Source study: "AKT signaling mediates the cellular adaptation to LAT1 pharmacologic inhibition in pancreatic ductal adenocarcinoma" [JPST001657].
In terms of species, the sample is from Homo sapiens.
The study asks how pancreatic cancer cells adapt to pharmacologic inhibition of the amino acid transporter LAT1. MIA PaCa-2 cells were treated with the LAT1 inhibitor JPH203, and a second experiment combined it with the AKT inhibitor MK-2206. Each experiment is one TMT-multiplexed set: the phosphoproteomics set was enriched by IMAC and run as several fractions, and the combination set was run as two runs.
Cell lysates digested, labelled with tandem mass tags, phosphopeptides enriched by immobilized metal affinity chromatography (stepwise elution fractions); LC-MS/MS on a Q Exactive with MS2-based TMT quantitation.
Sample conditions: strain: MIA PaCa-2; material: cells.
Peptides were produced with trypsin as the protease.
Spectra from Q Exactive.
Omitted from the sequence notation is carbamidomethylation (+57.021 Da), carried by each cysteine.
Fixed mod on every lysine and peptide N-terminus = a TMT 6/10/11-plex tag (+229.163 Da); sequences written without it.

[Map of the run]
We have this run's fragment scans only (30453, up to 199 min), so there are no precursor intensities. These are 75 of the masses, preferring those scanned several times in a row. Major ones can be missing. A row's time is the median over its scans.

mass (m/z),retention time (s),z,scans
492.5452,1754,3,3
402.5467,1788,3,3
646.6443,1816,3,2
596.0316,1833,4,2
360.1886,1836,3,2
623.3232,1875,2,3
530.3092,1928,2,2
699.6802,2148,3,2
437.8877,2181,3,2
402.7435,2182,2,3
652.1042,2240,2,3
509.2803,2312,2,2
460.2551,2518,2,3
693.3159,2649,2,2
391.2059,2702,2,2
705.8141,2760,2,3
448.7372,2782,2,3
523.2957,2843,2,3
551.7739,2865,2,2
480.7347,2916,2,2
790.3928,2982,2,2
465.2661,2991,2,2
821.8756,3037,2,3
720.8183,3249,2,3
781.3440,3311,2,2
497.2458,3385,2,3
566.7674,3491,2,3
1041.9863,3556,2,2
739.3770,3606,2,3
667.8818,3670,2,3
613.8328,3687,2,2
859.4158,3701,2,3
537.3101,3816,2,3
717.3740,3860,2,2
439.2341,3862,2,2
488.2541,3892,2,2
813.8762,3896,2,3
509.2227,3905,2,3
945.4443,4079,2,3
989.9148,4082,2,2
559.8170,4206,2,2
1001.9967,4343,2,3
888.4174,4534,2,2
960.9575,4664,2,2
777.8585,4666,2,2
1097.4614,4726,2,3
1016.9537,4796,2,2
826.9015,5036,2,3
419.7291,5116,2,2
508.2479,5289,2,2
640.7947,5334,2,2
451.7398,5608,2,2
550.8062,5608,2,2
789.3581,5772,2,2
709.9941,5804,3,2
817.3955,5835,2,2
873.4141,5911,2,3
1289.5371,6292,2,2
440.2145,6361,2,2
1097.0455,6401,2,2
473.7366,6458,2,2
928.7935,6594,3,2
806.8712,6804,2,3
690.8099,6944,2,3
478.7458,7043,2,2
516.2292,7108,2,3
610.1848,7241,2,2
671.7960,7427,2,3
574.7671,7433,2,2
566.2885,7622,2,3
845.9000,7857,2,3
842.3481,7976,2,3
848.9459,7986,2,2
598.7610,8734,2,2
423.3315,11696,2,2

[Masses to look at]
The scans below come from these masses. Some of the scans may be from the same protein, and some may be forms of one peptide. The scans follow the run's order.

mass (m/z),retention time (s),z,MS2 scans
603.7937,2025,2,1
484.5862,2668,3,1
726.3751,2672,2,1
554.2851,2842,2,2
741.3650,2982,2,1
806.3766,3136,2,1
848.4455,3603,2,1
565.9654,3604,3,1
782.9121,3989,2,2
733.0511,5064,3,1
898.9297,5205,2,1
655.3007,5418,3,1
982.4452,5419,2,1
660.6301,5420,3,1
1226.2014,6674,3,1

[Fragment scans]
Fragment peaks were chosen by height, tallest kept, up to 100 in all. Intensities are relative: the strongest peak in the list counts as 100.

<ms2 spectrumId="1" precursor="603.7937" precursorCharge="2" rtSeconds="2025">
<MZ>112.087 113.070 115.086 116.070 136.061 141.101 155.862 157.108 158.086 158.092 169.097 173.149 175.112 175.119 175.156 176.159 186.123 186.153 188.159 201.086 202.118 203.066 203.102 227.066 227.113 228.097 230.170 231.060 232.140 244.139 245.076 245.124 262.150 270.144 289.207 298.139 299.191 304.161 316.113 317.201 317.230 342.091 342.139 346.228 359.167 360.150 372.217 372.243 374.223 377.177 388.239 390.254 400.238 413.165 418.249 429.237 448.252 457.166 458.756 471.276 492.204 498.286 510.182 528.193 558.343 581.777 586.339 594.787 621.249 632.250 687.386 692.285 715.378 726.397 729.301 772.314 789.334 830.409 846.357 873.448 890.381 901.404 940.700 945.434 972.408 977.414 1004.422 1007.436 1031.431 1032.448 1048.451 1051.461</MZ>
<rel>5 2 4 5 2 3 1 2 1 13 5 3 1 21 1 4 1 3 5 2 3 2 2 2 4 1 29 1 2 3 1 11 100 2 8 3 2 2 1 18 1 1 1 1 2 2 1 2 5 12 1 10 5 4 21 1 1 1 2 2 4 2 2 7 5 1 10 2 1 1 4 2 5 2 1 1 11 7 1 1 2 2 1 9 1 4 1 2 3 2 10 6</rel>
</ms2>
Assigned peaks:
y1 +R	175.12
y2 +S	262.15
y3 +D	377.18
y4 +D	492.20
y5 +E	621.25
y6 +A	692.29
y7 +P	789.33
y8 +T	890.38
b1 +S	317.20
b2 +T	418.25
b4 +PA	586.34
b5 +E	715.38
b6 +D	830.41
b7 +D	945.43
y1-H2O	157.11
y1-NH3	158.09
y2-H2O	244.14
y2-NH3	245.12
y3-H2O	359.17
y3-NH3	360.15
y7-NH3	772.31
b2-H2O	400.24
a1	289.21
a2	390.25
a4	558.34
a5	687.39
parent-H2O^2	594.79
int PA-CO	141.10
int PA	169.10
int AE	201.09
int DS	203.07
int ED-H2O	227.07
int DD	231.06
int ED	245.08
int TPA	270.14
int PAE	298.14
int AED	316.11
int PAED	413.17
int PAEDD	528.19
imm(R-NH3)	112.09
intact tag	230.17
ID: STPAEDDSR
Posterior probability: 99%
Next best: none close
From: LIM domain and actin-binding protein 1 (LIMA1, Q9UHB6)

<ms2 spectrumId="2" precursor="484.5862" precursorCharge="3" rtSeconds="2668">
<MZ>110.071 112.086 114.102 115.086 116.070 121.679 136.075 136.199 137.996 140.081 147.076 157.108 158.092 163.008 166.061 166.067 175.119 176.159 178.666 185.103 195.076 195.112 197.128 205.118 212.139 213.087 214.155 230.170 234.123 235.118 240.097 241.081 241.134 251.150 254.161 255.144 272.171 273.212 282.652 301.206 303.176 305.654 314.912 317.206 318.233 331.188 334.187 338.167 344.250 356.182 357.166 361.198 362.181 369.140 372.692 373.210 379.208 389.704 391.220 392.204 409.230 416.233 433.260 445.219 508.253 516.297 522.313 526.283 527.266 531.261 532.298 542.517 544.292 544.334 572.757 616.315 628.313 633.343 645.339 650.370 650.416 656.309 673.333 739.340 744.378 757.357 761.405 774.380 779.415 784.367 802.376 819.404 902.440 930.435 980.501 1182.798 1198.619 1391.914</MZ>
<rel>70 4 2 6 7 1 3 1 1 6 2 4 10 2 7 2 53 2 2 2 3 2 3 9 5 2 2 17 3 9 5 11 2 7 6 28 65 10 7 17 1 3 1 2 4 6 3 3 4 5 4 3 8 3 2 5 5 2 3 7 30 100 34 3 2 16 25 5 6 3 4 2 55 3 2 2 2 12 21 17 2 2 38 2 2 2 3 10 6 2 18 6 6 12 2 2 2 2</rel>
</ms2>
Assigned peaks:
y1 +R	175.12
y2 +P	272.17
y3 +H	409.23
y3^2	205.12
y4 +I	522.31
y5 +Q	650.37
y6 +E	779.42
b1 +A	301.21
b2 +D	416.23
b3 +Q	544.29
b4 +E	673.33
b5 +E	802.38
b6 +Q	930.44
y1-H2O	157.11
y1-NH3	158.09
y2-H2O	254.16
y2-NH3	255.14
y3-H2O	391.22
y3-NH3	392.20
y5-NH3	633.34
y6-H2O	761.41
b3-H2O	526.28
b3-NH3	527.27
b4-NH3	656.31
b5-H2O	784.37
a1	273.21
a3	516.30
a4	645.34
a5	774.38
a6	902.44
int HP	235.12
int IH	251.15
int QIH	379.21
int EQIH	508.25
imm(H)	110.07
imm(R-NH3)	112.09
intact tag	230.17
ID: ADQEEQIHPR
Posterior probability: 99%
Next best: none close
From: LIM domain and actin-binding protein 1 (LIMA1, Q9UHB6)

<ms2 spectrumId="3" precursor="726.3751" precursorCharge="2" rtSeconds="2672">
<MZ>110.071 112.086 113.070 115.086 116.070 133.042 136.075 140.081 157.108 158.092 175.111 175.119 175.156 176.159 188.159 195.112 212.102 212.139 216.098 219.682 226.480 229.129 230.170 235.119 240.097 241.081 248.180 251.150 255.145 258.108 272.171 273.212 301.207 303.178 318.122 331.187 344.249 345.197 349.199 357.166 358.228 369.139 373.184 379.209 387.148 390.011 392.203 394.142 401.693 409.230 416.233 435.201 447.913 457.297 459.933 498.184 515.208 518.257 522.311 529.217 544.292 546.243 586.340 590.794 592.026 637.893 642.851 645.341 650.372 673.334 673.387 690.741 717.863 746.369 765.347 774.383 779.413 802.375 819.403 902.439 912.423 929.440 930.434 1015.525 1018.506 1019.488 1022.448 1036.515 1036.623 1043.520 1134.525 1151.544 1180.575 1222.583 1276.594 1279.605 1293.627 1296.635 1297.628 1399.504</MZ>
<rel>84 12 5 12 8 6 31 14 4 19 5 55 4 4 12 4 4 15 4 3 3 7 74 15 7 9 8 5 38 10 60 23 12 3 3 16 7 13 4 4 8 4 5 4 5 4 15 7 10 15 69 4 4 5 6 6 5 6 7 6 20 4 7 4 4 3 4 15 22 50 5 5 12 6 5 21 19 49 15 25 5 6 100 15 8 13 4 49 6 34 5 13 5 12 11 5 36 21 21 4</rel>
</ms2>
Same neutral mass as scan 2, at another charge and at about the same time. Shared peaks include that scan's b5, b6, y1, y2, y3, y4, y5 and y6.
Assigned peaks:
y1 +R	175.12
y2 +P	272.17
y3 +H	409.23
y4 +I	522.31
y5 +Q	650.37
y6 +E	779.41
y8 +QE	1036.52
y9 +D	1151.54
b1 +A	301.21
b2 +D	416.23
b3 +Q	544.29
b4 +E	673.33
b5 +E	802.38
b6 +Q	930.43
b7 +I	1043.52
b8 +H	1180.58
b8^2	590.79
y1-H2O	157.11
y1-NH3	158.09
y2-NH3	255.15
y3-NH3	392.20
y8-H2O	1018.51
y8-NH3	1019.49
y9-NH3	1134.53
b6-H2O	912.42
a1	273.21
a4	645.34
a5	774.38
a6	902.44
a7	1015.53
parent-NH3^2	717.86
int HP	235.12
int QE-H2O	240.10
int IH	251.15
int QE	258.11
int QEE-H2O	369.14
int QIH	379.21
int QEE	387.15
int QEEQ	515.21
imm(H)	110.07
imm(R-NH3)	112.09
intact tag	230.17
ID: ADQEEQIHPR
Posterior probability: 99%
Next best: none close
From: LIM domain and actin-binding protein 1 (LIMA1, Q9UHB6)

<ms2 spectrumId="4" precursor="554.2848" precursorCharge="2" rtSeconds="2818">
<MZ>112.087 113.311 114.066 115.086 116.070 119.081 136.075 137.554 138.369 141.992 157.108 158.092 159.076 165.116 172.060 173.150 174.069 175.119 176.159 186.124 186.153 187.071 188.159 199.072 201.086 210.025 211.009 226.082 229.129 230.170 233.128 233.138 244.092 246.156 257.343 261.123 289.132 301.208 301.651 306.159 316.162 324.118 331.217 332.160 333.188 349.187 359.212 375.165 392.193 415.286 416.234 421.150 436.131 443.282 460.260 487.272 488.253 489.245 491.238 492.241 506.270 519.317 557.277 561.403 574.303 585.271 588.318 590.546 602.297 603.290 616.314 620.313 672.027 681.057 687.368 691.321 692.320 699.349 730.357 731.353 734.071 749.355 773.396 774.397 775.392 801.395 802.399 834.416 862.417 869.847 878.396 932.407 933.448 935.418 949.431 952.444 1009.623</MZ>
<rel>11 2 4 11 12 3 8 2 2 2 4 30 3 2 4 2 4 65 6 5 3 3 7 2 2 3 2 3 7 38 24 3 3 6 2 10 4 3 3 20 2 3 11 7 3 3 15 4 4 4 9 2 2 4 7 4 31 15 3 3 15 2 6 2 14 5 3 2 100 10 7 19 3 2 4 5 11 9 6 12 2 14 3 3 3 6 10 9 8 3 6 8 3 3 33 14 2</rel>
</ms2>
Assigned peaks:
y1 +R	175.12
y2 +A	246.16
y4 +PY	506.27
y5 +N	620.31
y6 +E	749.36
b1 +E	359.21
b2 +E	488.25
b3 +N	602.30
b4 +P	699.35
b5 +Y	862.42
b6 +A	933.45
y1-H2O	157.11
y1-NH3	158.09
y2-NH3	229.13
y3-NH3	392.19
y4-NH3	489.25
y5-NH3	603.29
b3-NH3	585.27
a1	331.22
a2	460.26
a3	574.30
a5	834.42
int EN-H2O	226.08
int PY-CO	233.13
int EN	244.09
int PY	261.12
int PYA	332.16
int NPY	375.17
imm(R-NH3)	112.09
imm(Y)	136.08
intact tag	230.17
ID: EENPYAR
Posterior probability: 99%
Next best: none close
From: Pituitary tumor-transforming gene 1 protein-interacting protein (PTTG1IP, P53801)

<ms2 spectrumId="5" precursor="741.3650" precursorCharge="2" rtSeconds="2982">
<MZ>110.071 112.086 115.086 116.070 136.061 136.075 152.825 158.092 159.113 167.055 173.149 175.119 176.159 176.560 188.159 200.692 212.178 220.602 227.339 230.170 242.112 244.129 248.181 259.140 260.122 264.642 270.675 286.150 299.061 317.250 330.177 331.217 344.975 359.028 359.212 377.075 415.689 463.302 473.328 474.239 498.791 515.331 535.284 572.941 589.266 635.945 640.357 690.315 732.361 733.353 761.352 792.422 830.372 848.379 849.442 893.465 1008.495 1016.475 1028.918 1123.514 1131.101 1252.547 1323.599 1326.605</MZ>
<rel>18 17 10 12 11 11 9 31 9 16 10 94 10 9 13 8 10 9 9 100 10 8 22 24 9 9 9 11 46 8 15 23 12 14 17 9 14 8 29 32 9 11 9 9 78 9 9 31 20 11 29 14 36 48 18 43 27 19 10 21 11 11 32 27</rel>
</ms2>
Assigned peaks:
y1 +R	175.12
y5	535.28
y8 +ASV	792.42
y9 +T	893.47
y10 +D	1008.50
y11 +D	1123.51
b1 +E	359.21
b2 +D	474.24
b3 +D	589.27
b4 +T	690.32
b5 +A	761.35
b6 +S	848.38
y1-NH3	158.09
y2-NH3	259.14
y3-NH3	330.18
b6-H2O	830.37
b8-H2O	1016.48
a1	331.22
a5	733.35
parent-H2O^2	732.36
int TAS-H2O	242.11
int TAS	260.12
imm(R-NH3)	112.09
intact tag	230.17
ID: EDDTASVSTATR
Posterior probability: 99%
Next best: none close
From: Kin of IRRE-like protein 1 (KIRREL1, Q96J84)

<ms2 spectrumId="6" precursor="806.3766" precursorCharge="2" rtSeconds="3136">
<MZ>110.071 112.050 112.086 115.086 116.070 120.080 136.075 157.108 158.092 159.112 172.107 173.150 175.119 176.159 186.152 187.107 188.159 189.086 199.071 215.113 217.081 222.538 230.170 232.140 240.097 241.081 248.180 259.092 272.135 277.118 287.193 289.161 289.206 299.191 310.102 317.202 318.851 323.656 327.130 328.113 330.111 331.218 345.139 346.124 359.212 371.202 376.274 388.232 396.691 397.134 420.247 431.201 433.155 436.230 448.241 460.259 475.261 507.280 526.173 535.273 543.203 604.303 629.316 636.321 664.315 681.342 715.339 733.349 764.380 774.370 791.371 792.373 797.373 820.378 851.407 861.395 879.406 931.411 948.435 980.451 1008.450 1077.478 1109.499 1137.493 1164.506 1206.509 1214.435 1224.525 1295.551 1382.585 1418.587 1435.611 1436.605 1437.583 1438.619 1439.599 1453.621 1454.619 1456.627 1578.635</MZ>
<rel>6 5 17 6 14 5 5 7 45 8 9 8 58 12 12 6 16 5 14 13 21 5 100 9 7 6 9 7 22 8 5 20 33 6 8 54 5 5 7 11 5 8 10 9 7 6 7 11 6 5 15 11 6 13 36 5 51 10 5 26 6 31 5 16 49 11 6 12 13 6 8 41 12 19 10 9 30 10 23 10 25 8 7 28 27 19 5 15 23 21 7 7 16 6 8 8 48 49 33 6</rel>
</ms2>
Assigned peaks:
y1 +R	175.12
y2 +G	232.14
y3 +G	289.16
y4 +V	388.23
y5 +S	475.26
y6 +E	604.30
y7 +E	733.35
y8 +S	820.38
y9 +Q	948.44
y10 +E	1077.48
y11 +S	1164.51
y12 +M	1295.55
b1 +S	317.20
b2 +M	448.24
b3 +S	535.27
b4 +E	664.32
b5 +Q	792.37
b6 +S	879.41
b7 +E	1008.45
b8 +E	1137.49
b9 +S	1224.53
y1-H2O	157.11
y1-NH3	158.09
y2-NH3	215.11
y3-NH3	272.14
y4-NH3	371.20
y7-H2O	715.34
y9-NH3	931.41
b5-H2O	774.37
b6-H2O	861.40
b9-H2O	1206.51
a1	289.21
a2	420.25
a3	507.28
a4	636.32
a5	764.38
a6	851.41
a7	980.45
a8	1109.50
parent-H2O^2	797.37
int SV-CO	159.11
int SV	187.11
int SE-CO	189.09
int SE-H2O	199.07
int SE	217.08
int EE-H2O	241.08
int EE	259.09
int SEQ-H2O	327.13
int SEE-H2O	328.11
int SEQ	345.14
int SEE	346.12
int SEES	433.16
imm(R-NH3)	112.09
intact tag	230.17
ID: SMSEQSEESVGGR
Posterior probability: 99%
Next best: none close
From: LIM domain and actin-binding protein 1 (LIMA1, Q9UHB6)

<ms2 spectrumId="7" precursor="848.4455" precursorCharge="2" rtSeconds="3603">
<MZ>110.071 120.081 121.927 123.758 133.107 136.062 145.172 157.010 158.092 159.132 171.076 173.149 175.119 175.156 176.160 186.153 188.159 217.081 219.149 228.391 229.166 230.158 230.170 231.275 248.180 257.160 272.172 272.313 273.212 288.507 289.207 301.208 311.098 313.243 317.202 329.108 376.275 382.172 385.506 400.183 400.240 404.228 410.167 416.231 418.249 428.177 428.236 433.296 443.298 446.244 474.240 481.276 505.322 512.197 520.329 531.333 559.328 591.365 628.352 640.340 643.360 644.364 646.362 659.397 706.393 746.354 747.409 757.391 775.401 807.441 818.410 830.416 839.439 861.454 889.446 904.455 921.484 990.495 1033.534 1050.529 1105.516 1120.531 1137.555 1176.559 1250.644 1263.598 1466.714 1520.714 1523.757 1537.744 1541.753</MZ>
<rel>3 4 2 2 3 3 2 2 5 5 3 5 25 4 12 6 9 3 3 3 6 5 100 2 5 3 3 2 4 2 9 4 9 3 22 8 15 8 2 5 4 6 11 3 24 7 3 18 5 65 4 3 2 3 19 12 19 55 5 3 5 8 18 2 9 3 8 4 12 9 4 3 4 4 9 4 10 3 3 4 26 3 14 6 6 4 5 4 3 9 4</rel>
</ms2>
Assigned peaks:
y1 +K	376.28
y2 +G	433.30
y3 +S	520.33
y4 +A	591.37
y5 +D	706.39
y6 +T	807.44
y6^2	404.23
y7 +N	921.48
y8 +E	1050.53
y9 +S	1137.56
y10 +I	1250.64
b1 +S	317.20
b2 +E	446.24
b3 +I	559.33
b4 +S	646.36
b5 +E	775.40
b6 +N	889.45
b7 +T	990.50
b8 +D	1105.52
b9 +A	1176.56
b10 +S	1263.60
y7-NH3	904.46
y9-NH3	1120.53
b2-H2O	428.24
b4-H2O	628.35
b5-H2O	757.39
a1	289.21
a2	418.25
a3	531.33
a5	747.41
a6	861.45
parent-H2O^2	839.44
int SE	217.08
intact tag	230.17
ID: SEISENTDASGK
Posterior probability: 99%
Next best: none close
From: LIM domain and actin-binding protein 1 (LIMA1, Q9UHB6)

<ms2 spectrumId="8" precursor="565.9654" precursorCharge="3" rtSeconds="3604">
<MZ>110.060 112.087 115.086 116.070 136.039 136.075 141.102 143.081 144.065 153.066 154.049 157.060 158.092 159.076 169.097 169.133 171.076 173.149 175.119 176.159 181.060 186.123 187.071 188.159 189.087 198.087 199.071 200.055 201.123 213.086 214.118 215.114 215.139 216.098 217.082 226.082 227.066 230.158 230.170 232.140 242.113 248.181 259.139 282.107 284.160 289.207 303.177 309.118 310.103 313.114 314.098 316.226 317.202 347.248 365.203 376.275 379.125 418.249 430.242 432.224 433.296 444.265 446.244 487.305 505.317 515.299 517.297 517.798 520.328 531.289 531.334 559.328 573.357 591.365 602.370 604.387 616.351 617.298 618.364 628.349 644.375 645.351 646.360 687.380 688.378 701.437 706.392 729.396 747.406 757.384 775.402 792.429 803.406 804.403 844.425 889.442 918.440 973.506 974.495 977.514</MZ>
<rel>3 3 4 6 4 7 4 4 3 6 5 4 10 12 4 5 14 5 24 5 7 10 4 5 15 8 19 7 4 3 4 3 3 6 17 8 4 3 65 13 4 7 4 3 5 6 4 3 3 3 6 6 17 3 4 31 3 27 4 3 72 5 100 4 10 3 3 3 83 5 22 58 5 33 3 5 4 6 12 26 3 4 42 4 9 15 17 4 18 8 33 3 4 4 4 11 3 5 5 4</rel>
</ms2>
The same neutral mass as scan 7, in a different charge state and at about the same time. The peaks in common include that scan's b4, b5, b6, y1, y2, y3, y4 and y5.
Assigned peaks:
y1 +K	376.28
y2 +G	433.30
y3 +S	520.33
y4 +A	591.37
y5 +D	706.39
b1 +S	317.20
b2 +E	446.24
b3 +I	559.33
b4 +S	646.36
b5 +E	775.40
b6 +N	889.44
y4-H2O	573.36
y5-H2O	688.38
b4-H2O	628.35
b5-H2O	757.38
a1	289.21
a2	418.25
a3	531.33
a4	618.36
a5	747.41
int AS	159.08
int DA	187.07
int SE-CO	189.09
int NT-H2O	198.09
int SE-H2O	199.07
int IS	201.12
int NT	216.10
int SE	217.08
intact tag	230.17
ID: SEISENTDASGK
Posterior probability: 99%
Next best: none close
From: LIM domain and actin-binding protein 1 (LIMA1, Q9UHB6)

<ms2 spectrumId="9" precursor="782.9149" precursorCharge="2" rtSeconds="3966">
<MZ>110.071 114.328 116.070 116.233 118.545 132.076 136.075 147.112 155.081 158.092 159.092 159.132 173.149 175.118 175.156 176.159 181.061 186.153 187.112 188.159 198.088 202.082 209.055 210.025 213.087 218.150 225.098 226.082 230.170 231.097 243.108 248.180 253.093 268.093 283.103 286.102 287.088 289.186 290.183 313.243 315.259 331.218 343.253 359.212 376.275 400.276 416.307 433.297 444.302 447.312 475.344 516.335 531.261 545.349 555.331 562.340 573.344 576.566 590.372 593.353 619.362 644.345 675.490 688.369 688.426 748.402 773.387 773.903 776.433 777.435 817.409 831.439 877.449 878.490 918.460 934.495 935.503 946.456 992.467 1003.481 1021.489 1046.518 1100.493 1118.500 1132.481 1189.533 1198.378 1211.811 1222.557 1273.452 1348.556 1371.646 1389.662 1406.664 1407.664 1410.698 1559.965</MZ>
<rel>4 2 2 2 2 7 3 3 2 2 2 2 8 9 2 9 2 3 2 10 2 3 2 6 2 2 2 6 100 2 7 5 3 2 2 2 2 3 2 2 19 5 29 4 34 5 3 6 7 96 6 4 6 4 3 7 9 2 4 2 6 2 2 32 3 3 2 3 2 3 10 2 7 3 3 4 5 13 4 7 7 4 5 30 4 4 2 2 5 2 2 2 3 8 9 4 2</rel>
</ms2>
Assigned peaks:
y1 +K	376.28
y2 +A	447.31
y3 +D	562.34
y10	1222.56
b1 +I	343.25
b2 +G	400.28
b8	1003.48
b9 +D	1118.50
b10 +A	1189.53
y7-NH3	946.46
y8-NH3^2	531.26
b9-H2O	1100.49
a1	315.26
parent-H2O^2	773.90
intact tag	230.17
ID: IGSDGSQEDAK
Posterior probability: 40%
Next best: LTEDEEGNAK with an M+1 precursor 15%; something else 45%
Different peptides fit this precursor.
From: Zinc finger protein 711 (ZNF711, Q9Y462), if the peptide is right

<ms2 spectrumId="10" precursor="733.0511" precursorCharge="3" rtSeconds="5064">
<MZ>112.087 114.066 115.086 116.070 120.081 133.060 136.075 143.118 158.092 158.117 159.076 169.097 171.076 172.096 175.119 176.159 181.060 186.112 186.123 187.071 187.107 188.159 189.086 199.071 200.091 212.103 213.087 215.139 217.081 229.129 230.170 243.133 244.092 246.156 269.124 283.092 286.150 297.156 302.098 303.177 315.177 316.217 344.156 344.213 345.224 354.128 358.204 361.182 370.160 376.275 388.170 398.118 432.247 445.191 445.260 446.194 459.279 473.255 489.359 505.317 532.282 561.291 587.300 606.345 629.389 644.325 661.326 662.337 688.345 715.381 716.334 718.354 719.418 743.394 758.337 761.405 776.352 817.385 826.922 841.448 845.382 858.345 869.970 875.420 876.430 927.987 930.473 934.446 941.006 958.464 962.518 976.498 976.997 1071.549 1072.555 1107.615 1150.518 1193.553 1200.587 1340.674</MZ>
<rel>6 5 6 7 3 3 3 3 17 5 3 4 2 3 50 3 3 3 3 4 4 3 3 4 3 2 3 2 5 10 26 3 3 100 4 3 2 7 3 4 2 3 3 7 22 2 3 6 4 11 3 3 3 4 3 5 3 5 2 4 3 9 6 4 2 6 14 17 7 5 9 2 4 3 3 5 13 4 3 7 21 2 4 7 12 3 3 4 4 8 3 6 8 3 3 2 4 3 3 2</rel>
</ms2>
Assigned peaks:
y1 +R	175.12
y2 +A	246.16
y3 +N[Deamidated]	361.18
y8	841.45
b1 +N	344.21
b2 +E	473.26
b3 +N	587.30
b4 +E	716.33
b5 +E	845.38
b6 +I	958.46
b7 +L	1071.55
b8 +E	1200.59
b12^2	826.92
b15^2 +LAN[Deamidated]	976.50
y1-NH3	158.09
y2-NH3	229.13
y3-NH3	344.16
a1	316.22
a2	445.26
a4	688.35
a5	817.39
a6	930.47
int AN[Deamidated]-CO	159.08
int PA	169.10
int AN[Deamidated]	187.07
int EI-CO	215.14
int EI	243.13
int EN	244.09
int ER	286.15
int PAQ	297.16
imm(R-NH3)	112.09
intact tag	230.17
b15^2 M+1	977.00
b7 M+1	1072.56
ID: NENEEILERPAQLAN[Deamidated]AR
Posterior probability: 99%
Next best: none close
From: LIM domain and actin-binding protein 1 (LIMA1, Q9UHB6)

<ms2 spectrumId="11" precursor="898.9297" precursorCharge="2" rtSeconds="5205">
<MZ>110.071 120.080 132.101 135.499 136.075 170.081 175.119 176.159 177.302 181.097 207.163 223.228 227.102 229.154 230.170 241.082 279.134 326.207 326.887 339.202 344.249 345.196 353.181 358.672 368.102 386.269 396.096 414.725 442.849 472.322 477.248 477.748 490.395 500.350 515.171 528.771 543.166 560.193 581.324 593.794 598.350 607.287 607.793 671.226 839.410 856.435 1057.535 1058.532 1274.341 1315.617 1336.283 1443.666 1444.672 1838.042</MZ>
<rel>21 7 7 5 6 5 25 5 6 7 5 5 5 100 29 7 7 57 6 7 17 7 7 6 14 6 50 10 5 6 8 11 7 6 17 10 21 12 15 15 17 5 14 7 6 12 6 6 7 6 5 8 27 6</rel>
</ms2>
Assigned peaks:
y1 +L	132.10
y2 +P	229.15
y3 +P	326.21
b1 +R	386.27
b3 +PD	598.35
b5 +EE	856.44
b6^2 +P	477.25
b8^2 +ME	607.29
b3-NH3	581.32
b5-NH3	839.41
intact tag	230.17
ID: RPDEEPMEEEPPL
Posterior probability: 85%
Next best: something else 15%
From: Histone deacetylase 4 (HDAC4, P56524)

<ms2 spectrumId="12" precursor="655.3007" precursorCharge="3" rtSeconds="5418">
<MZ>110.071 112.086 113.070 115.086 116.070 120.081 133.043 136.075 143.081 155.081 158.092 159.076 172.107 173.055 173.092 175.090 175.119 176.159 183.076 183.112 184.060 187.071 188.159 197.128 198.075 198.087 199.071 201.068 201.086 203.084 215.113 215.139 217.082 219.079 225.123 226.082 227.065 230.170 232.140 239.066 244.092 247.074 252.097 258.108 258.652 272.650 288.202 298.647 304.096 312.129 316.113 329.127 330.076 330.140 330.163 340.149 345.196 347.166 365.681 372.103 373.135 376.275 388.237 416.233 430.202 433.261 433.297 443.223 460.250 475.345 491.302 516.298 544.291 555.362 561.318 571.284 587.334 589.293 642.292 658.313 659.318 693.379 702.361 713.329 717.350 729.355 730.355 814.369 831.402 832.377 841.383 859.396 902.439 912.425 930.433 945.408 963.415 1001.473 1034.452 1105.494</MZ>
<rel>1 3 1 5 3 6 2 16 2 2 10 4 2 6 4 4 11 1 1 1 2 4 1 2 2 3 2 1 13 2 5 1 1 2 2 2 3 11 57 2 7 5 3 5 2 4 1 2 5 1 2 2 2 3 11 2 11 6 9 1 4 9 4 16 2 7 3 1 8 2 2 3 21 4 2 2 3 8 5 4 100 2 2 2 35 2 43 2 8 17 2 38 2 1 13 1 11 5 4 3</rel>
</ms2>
Assigned peaks:
y1 +R	175.12
y2 +G	232.14
y3 +D	347.17
y4 +L	460.25
y5 +E	589.29
y7 +GA	717.35
y8 +D	832.38
y9 +M	963.42
y10 +A	1034.45
y11 +A	1105.49
b1 +D	345.20
b2 +A	416.23
b3 +Q	544.29
b4 +D	659.32
b5 +A	730.36
b6 +E	859.40
b7 +A	930.43
b8 +A	1001.47
y1-NH3	158.09
y2-NH3	215.11
y3-NH3	330.14
y4-NH3	443.22
y5-H2O	571.28
y8-H2O	814.37
y9-H2O	945.41
b4-NH3	642.29
b5-NH3	713.33
b6-H2O	841.38
b7-H2O	912.43
a2	388.24
a3	516.30
a5	702.36
a6	831.40
a7	902.44
int AA-CO	115.09
int AA	143.08
int DA-CO	159.08
int DG	173.06
int AE-CO	173.09
int AM-CO	175.09
int AE-H2O	183.08
int DA	187.07
int AE	201.09
int AM	203.08
int MD-CO	219.08
int QD	244.09
int MD	247.07
int GAE	258.11
int MDG	304.10
int DAE	316.11
int DGAE	373.14
imm(R-NH3)	112.09
intact tag	230.17
ID: DAQDAEAAMDGAELDGR
Posterior probability: 99%
Next best: none close
From: Serine/arginine-rich splicing factor 8 (SRSF8, Q9BRL6)

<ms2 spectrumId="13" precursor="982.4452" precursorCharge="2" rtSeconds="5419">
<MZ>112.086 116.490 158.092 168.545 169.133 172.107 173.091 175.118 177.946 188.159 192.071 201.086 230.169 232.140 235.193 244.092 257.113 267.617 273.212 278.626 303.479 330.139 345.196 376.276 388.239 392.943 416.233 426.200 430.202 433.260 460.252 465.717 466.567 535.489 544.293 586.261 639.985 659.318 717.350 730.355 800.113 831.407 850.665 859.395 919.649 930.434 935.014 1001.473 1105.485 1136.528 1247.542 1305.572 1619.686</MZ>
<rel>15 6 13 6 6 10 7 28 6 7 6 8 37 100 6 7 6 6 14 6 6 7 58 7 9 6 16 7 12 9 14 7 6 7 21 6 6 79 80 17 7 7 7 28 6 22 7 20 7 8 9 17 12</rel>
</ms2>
Same neutral mass as scan 12, in a different charge state and at about the same time. Recurring here: scan 12's b6, b7, b8, y1, y2, y4, y7 and y11.
Assigned peaks:
y1 +R	175.12
y2 +G	232.14
y4 +LD	460.25
y7 +GAE	717.35
y11	1105.49
y13 +AE	1305.57
y16 +AQD	1619.69
b1 +D	345.20
b2 +A	416.23
b3 +Q	544.29
b4 +D	659.32
b5 +A	730.36
b6 +E	859.40
b7 +A	930.43
b8 +A	1001.47
b10 +MD	1247.54
y1-NH3	158.09
y3-NH3	330.14
a2	388.24
a6	831.41
int AE-CO	173.09
int AE	201.09
int QD	244.09
imm(R-NH3)	112.09
intact tag	230.17
ID: DAQDAEAAMDGAELDGR
Posterior probability: 99%
Next best: none close
From: Serine/arginine-rich splicing factor 8 (SRSF8, Q9BRL6)

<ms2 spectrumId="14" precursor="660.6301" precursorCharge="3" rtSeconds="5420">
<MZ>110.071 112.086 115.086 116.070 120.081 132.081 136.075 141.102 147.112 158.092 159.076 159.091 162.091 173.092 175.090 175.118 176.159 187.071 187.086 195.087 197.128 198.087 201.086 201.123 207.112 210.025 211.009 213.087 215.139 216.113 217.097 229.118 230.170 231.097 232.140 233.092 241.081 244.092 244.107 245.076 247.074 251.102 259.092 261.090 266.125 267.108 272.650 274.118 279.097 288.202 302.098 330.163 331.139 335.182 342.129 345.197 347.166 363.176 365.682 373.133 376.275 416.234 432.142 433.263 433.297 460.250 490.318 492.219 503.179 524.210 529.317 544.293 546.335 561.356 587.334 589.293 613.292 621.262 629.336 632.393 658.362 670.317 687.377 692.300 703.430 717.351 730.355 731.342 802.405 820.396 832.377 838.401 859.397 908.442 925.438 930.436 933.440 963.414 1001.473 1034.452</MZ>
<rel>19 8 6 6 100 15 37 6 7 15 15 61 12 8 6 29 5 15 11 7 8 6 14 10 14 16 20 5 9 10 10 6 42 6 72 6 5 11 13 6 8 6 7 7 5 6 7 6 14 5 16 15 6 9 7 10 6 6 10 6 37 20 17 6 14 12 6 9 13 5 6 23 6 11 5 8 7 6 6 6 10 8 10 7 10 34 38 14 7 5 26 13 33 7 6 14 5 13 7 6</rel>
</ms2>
Compared with scan 12, this peptide measures about 15.99 Da heavier. The peaks in common include scan 12's b8, y1, y2, y3, y4, y5, y7 and y8.
Assigned peaks:
y1 +R	175.12
y2 +G	232.14
y3 +D	347.17
y4 +L	460.25
y5 +E	589.29
y7 +GA	717.35
y8 +D	832.38
b1 +D	345.20
b2 +A	416.23
b3 +Q	544.29
b5 +DA	730.36
b6 +E	859.40
b7 +A	930.44
b8 +A	1001.47
y1-NH3	158.09
int DGA	244.09
int DGAE	373.13
imm(R-NH3)	112.09
intact tag	230.17
ID: DAQDAEAAM[Oxidation]DGAELDGR
Posterior probability: 99%
Next best: none close
From: Serine/arginine-rich splicing factor 8 (SRSF8, Q9BRL6)

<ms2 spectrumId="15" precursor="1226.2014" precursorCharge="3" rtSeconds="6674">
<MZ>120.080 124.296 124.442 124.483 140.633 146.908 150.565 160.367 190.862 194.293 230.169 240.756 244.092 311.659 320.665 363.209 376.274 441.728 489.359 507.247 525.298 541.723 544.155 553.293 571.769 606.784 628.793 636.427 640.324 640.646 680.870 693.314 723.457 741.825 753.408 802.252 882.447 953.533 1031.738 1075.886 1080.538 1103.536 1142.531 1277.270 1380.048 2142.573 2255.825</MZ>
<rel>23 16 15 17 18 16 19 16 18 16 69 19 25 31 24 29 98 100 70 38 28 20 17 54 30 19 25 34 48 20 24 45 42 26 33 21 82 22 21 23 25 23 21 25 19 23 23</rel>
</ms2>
Assigned peaks:
y1 +K	376.27
y2 +L	489.36
y3 +F	636.43
b3 +EGH	553.29
b4 +S	640.32
b4^2	320.67
b5 +L	753.41
b6 +E	882.45
b6^2	441.73
b7^2 +M	507.25
b8 +E	1142.53
b8^2	571.77
b9^2 +N	628.79
b10^2 +E	693.31
b4-H2O^2	311.66
b11-NH3^2	741.83
a3	525.30
int EN	244.09
imm(F)	120.08
intact tag	230.17
ID: EGHSLEMENENLVEN[Deamidated]GADSDEDDNS[Phospho]FLK
Posterior probability: 40%
Next best: EGHSLEMENENLVENGADS[Phospho]DEDDNSFLK with an M+1 precursor 35%; something else 25%
From: LIM domain and actin-binding protein 1 (LIMA1, Q9UHB6), if the peptide is right

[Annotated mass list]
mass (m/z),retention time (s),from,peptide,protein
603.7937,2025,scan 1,STPAEDDSR,LIMA1
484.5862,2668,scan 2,ADQEEQIHPR,LIMA1
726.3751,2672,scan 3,ADQEEQIHPR,LIMA1
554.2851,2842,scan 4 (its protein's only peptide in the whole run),EENPYAR,PTTG1IP (rests on one peptide)
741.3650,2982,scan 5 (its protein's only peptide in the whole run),EDDTASVSTATR,KIRREL1 (rests on one peptide)
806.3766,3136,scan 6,SMSEQSEESVGGR,LIMA1
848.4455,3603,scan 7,SEISENTDASGK,LIMA1
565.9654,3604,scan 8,SEISENTDASGK,LIMA1
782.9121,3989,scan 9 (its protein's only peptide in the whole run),IGSDGSQEDAK (only a guess),"ZNF711, if the peptide is right (rests on one peptide)"
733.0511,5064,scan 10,NENEEILERPAQLAN[Deamidated]AR,LIMA1
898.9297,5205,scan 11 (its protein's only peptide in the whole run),RPDEEPMEEEPPL,HDAC4 (rests on one peptide)
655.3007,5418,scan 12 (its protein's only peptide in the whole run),DAQDAEAAMDGAELDGR,SRSF8 (rests on one peptide)
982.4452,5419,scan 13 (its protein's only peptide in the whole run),DAQDAEAAMDGAELDGR,SRSF8 (rests on one peptide)
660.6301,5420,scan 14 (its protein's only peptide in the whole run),DAQDAEAAM[Oxidation]DGAELDGR,SRSF8 (rests on one peptide)
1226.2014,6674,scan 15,EGHSLEMENENLVEN[Deamidated]GADSDEDDNS[Phospho]FLK (only a guess),"LIMA1, if the peptide is right"

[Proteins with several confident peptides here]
- Scans 1, 2, 3, 6, 7, 8 and 10: 5 peptides of LIM domain and actin-binding protein 1 (LIMA1, Q9UHB6). These scans cover residues 118-127, 175-186, 336-344, 469-485 and 617-629 of its 759 residues. Scan 15 may belong here too.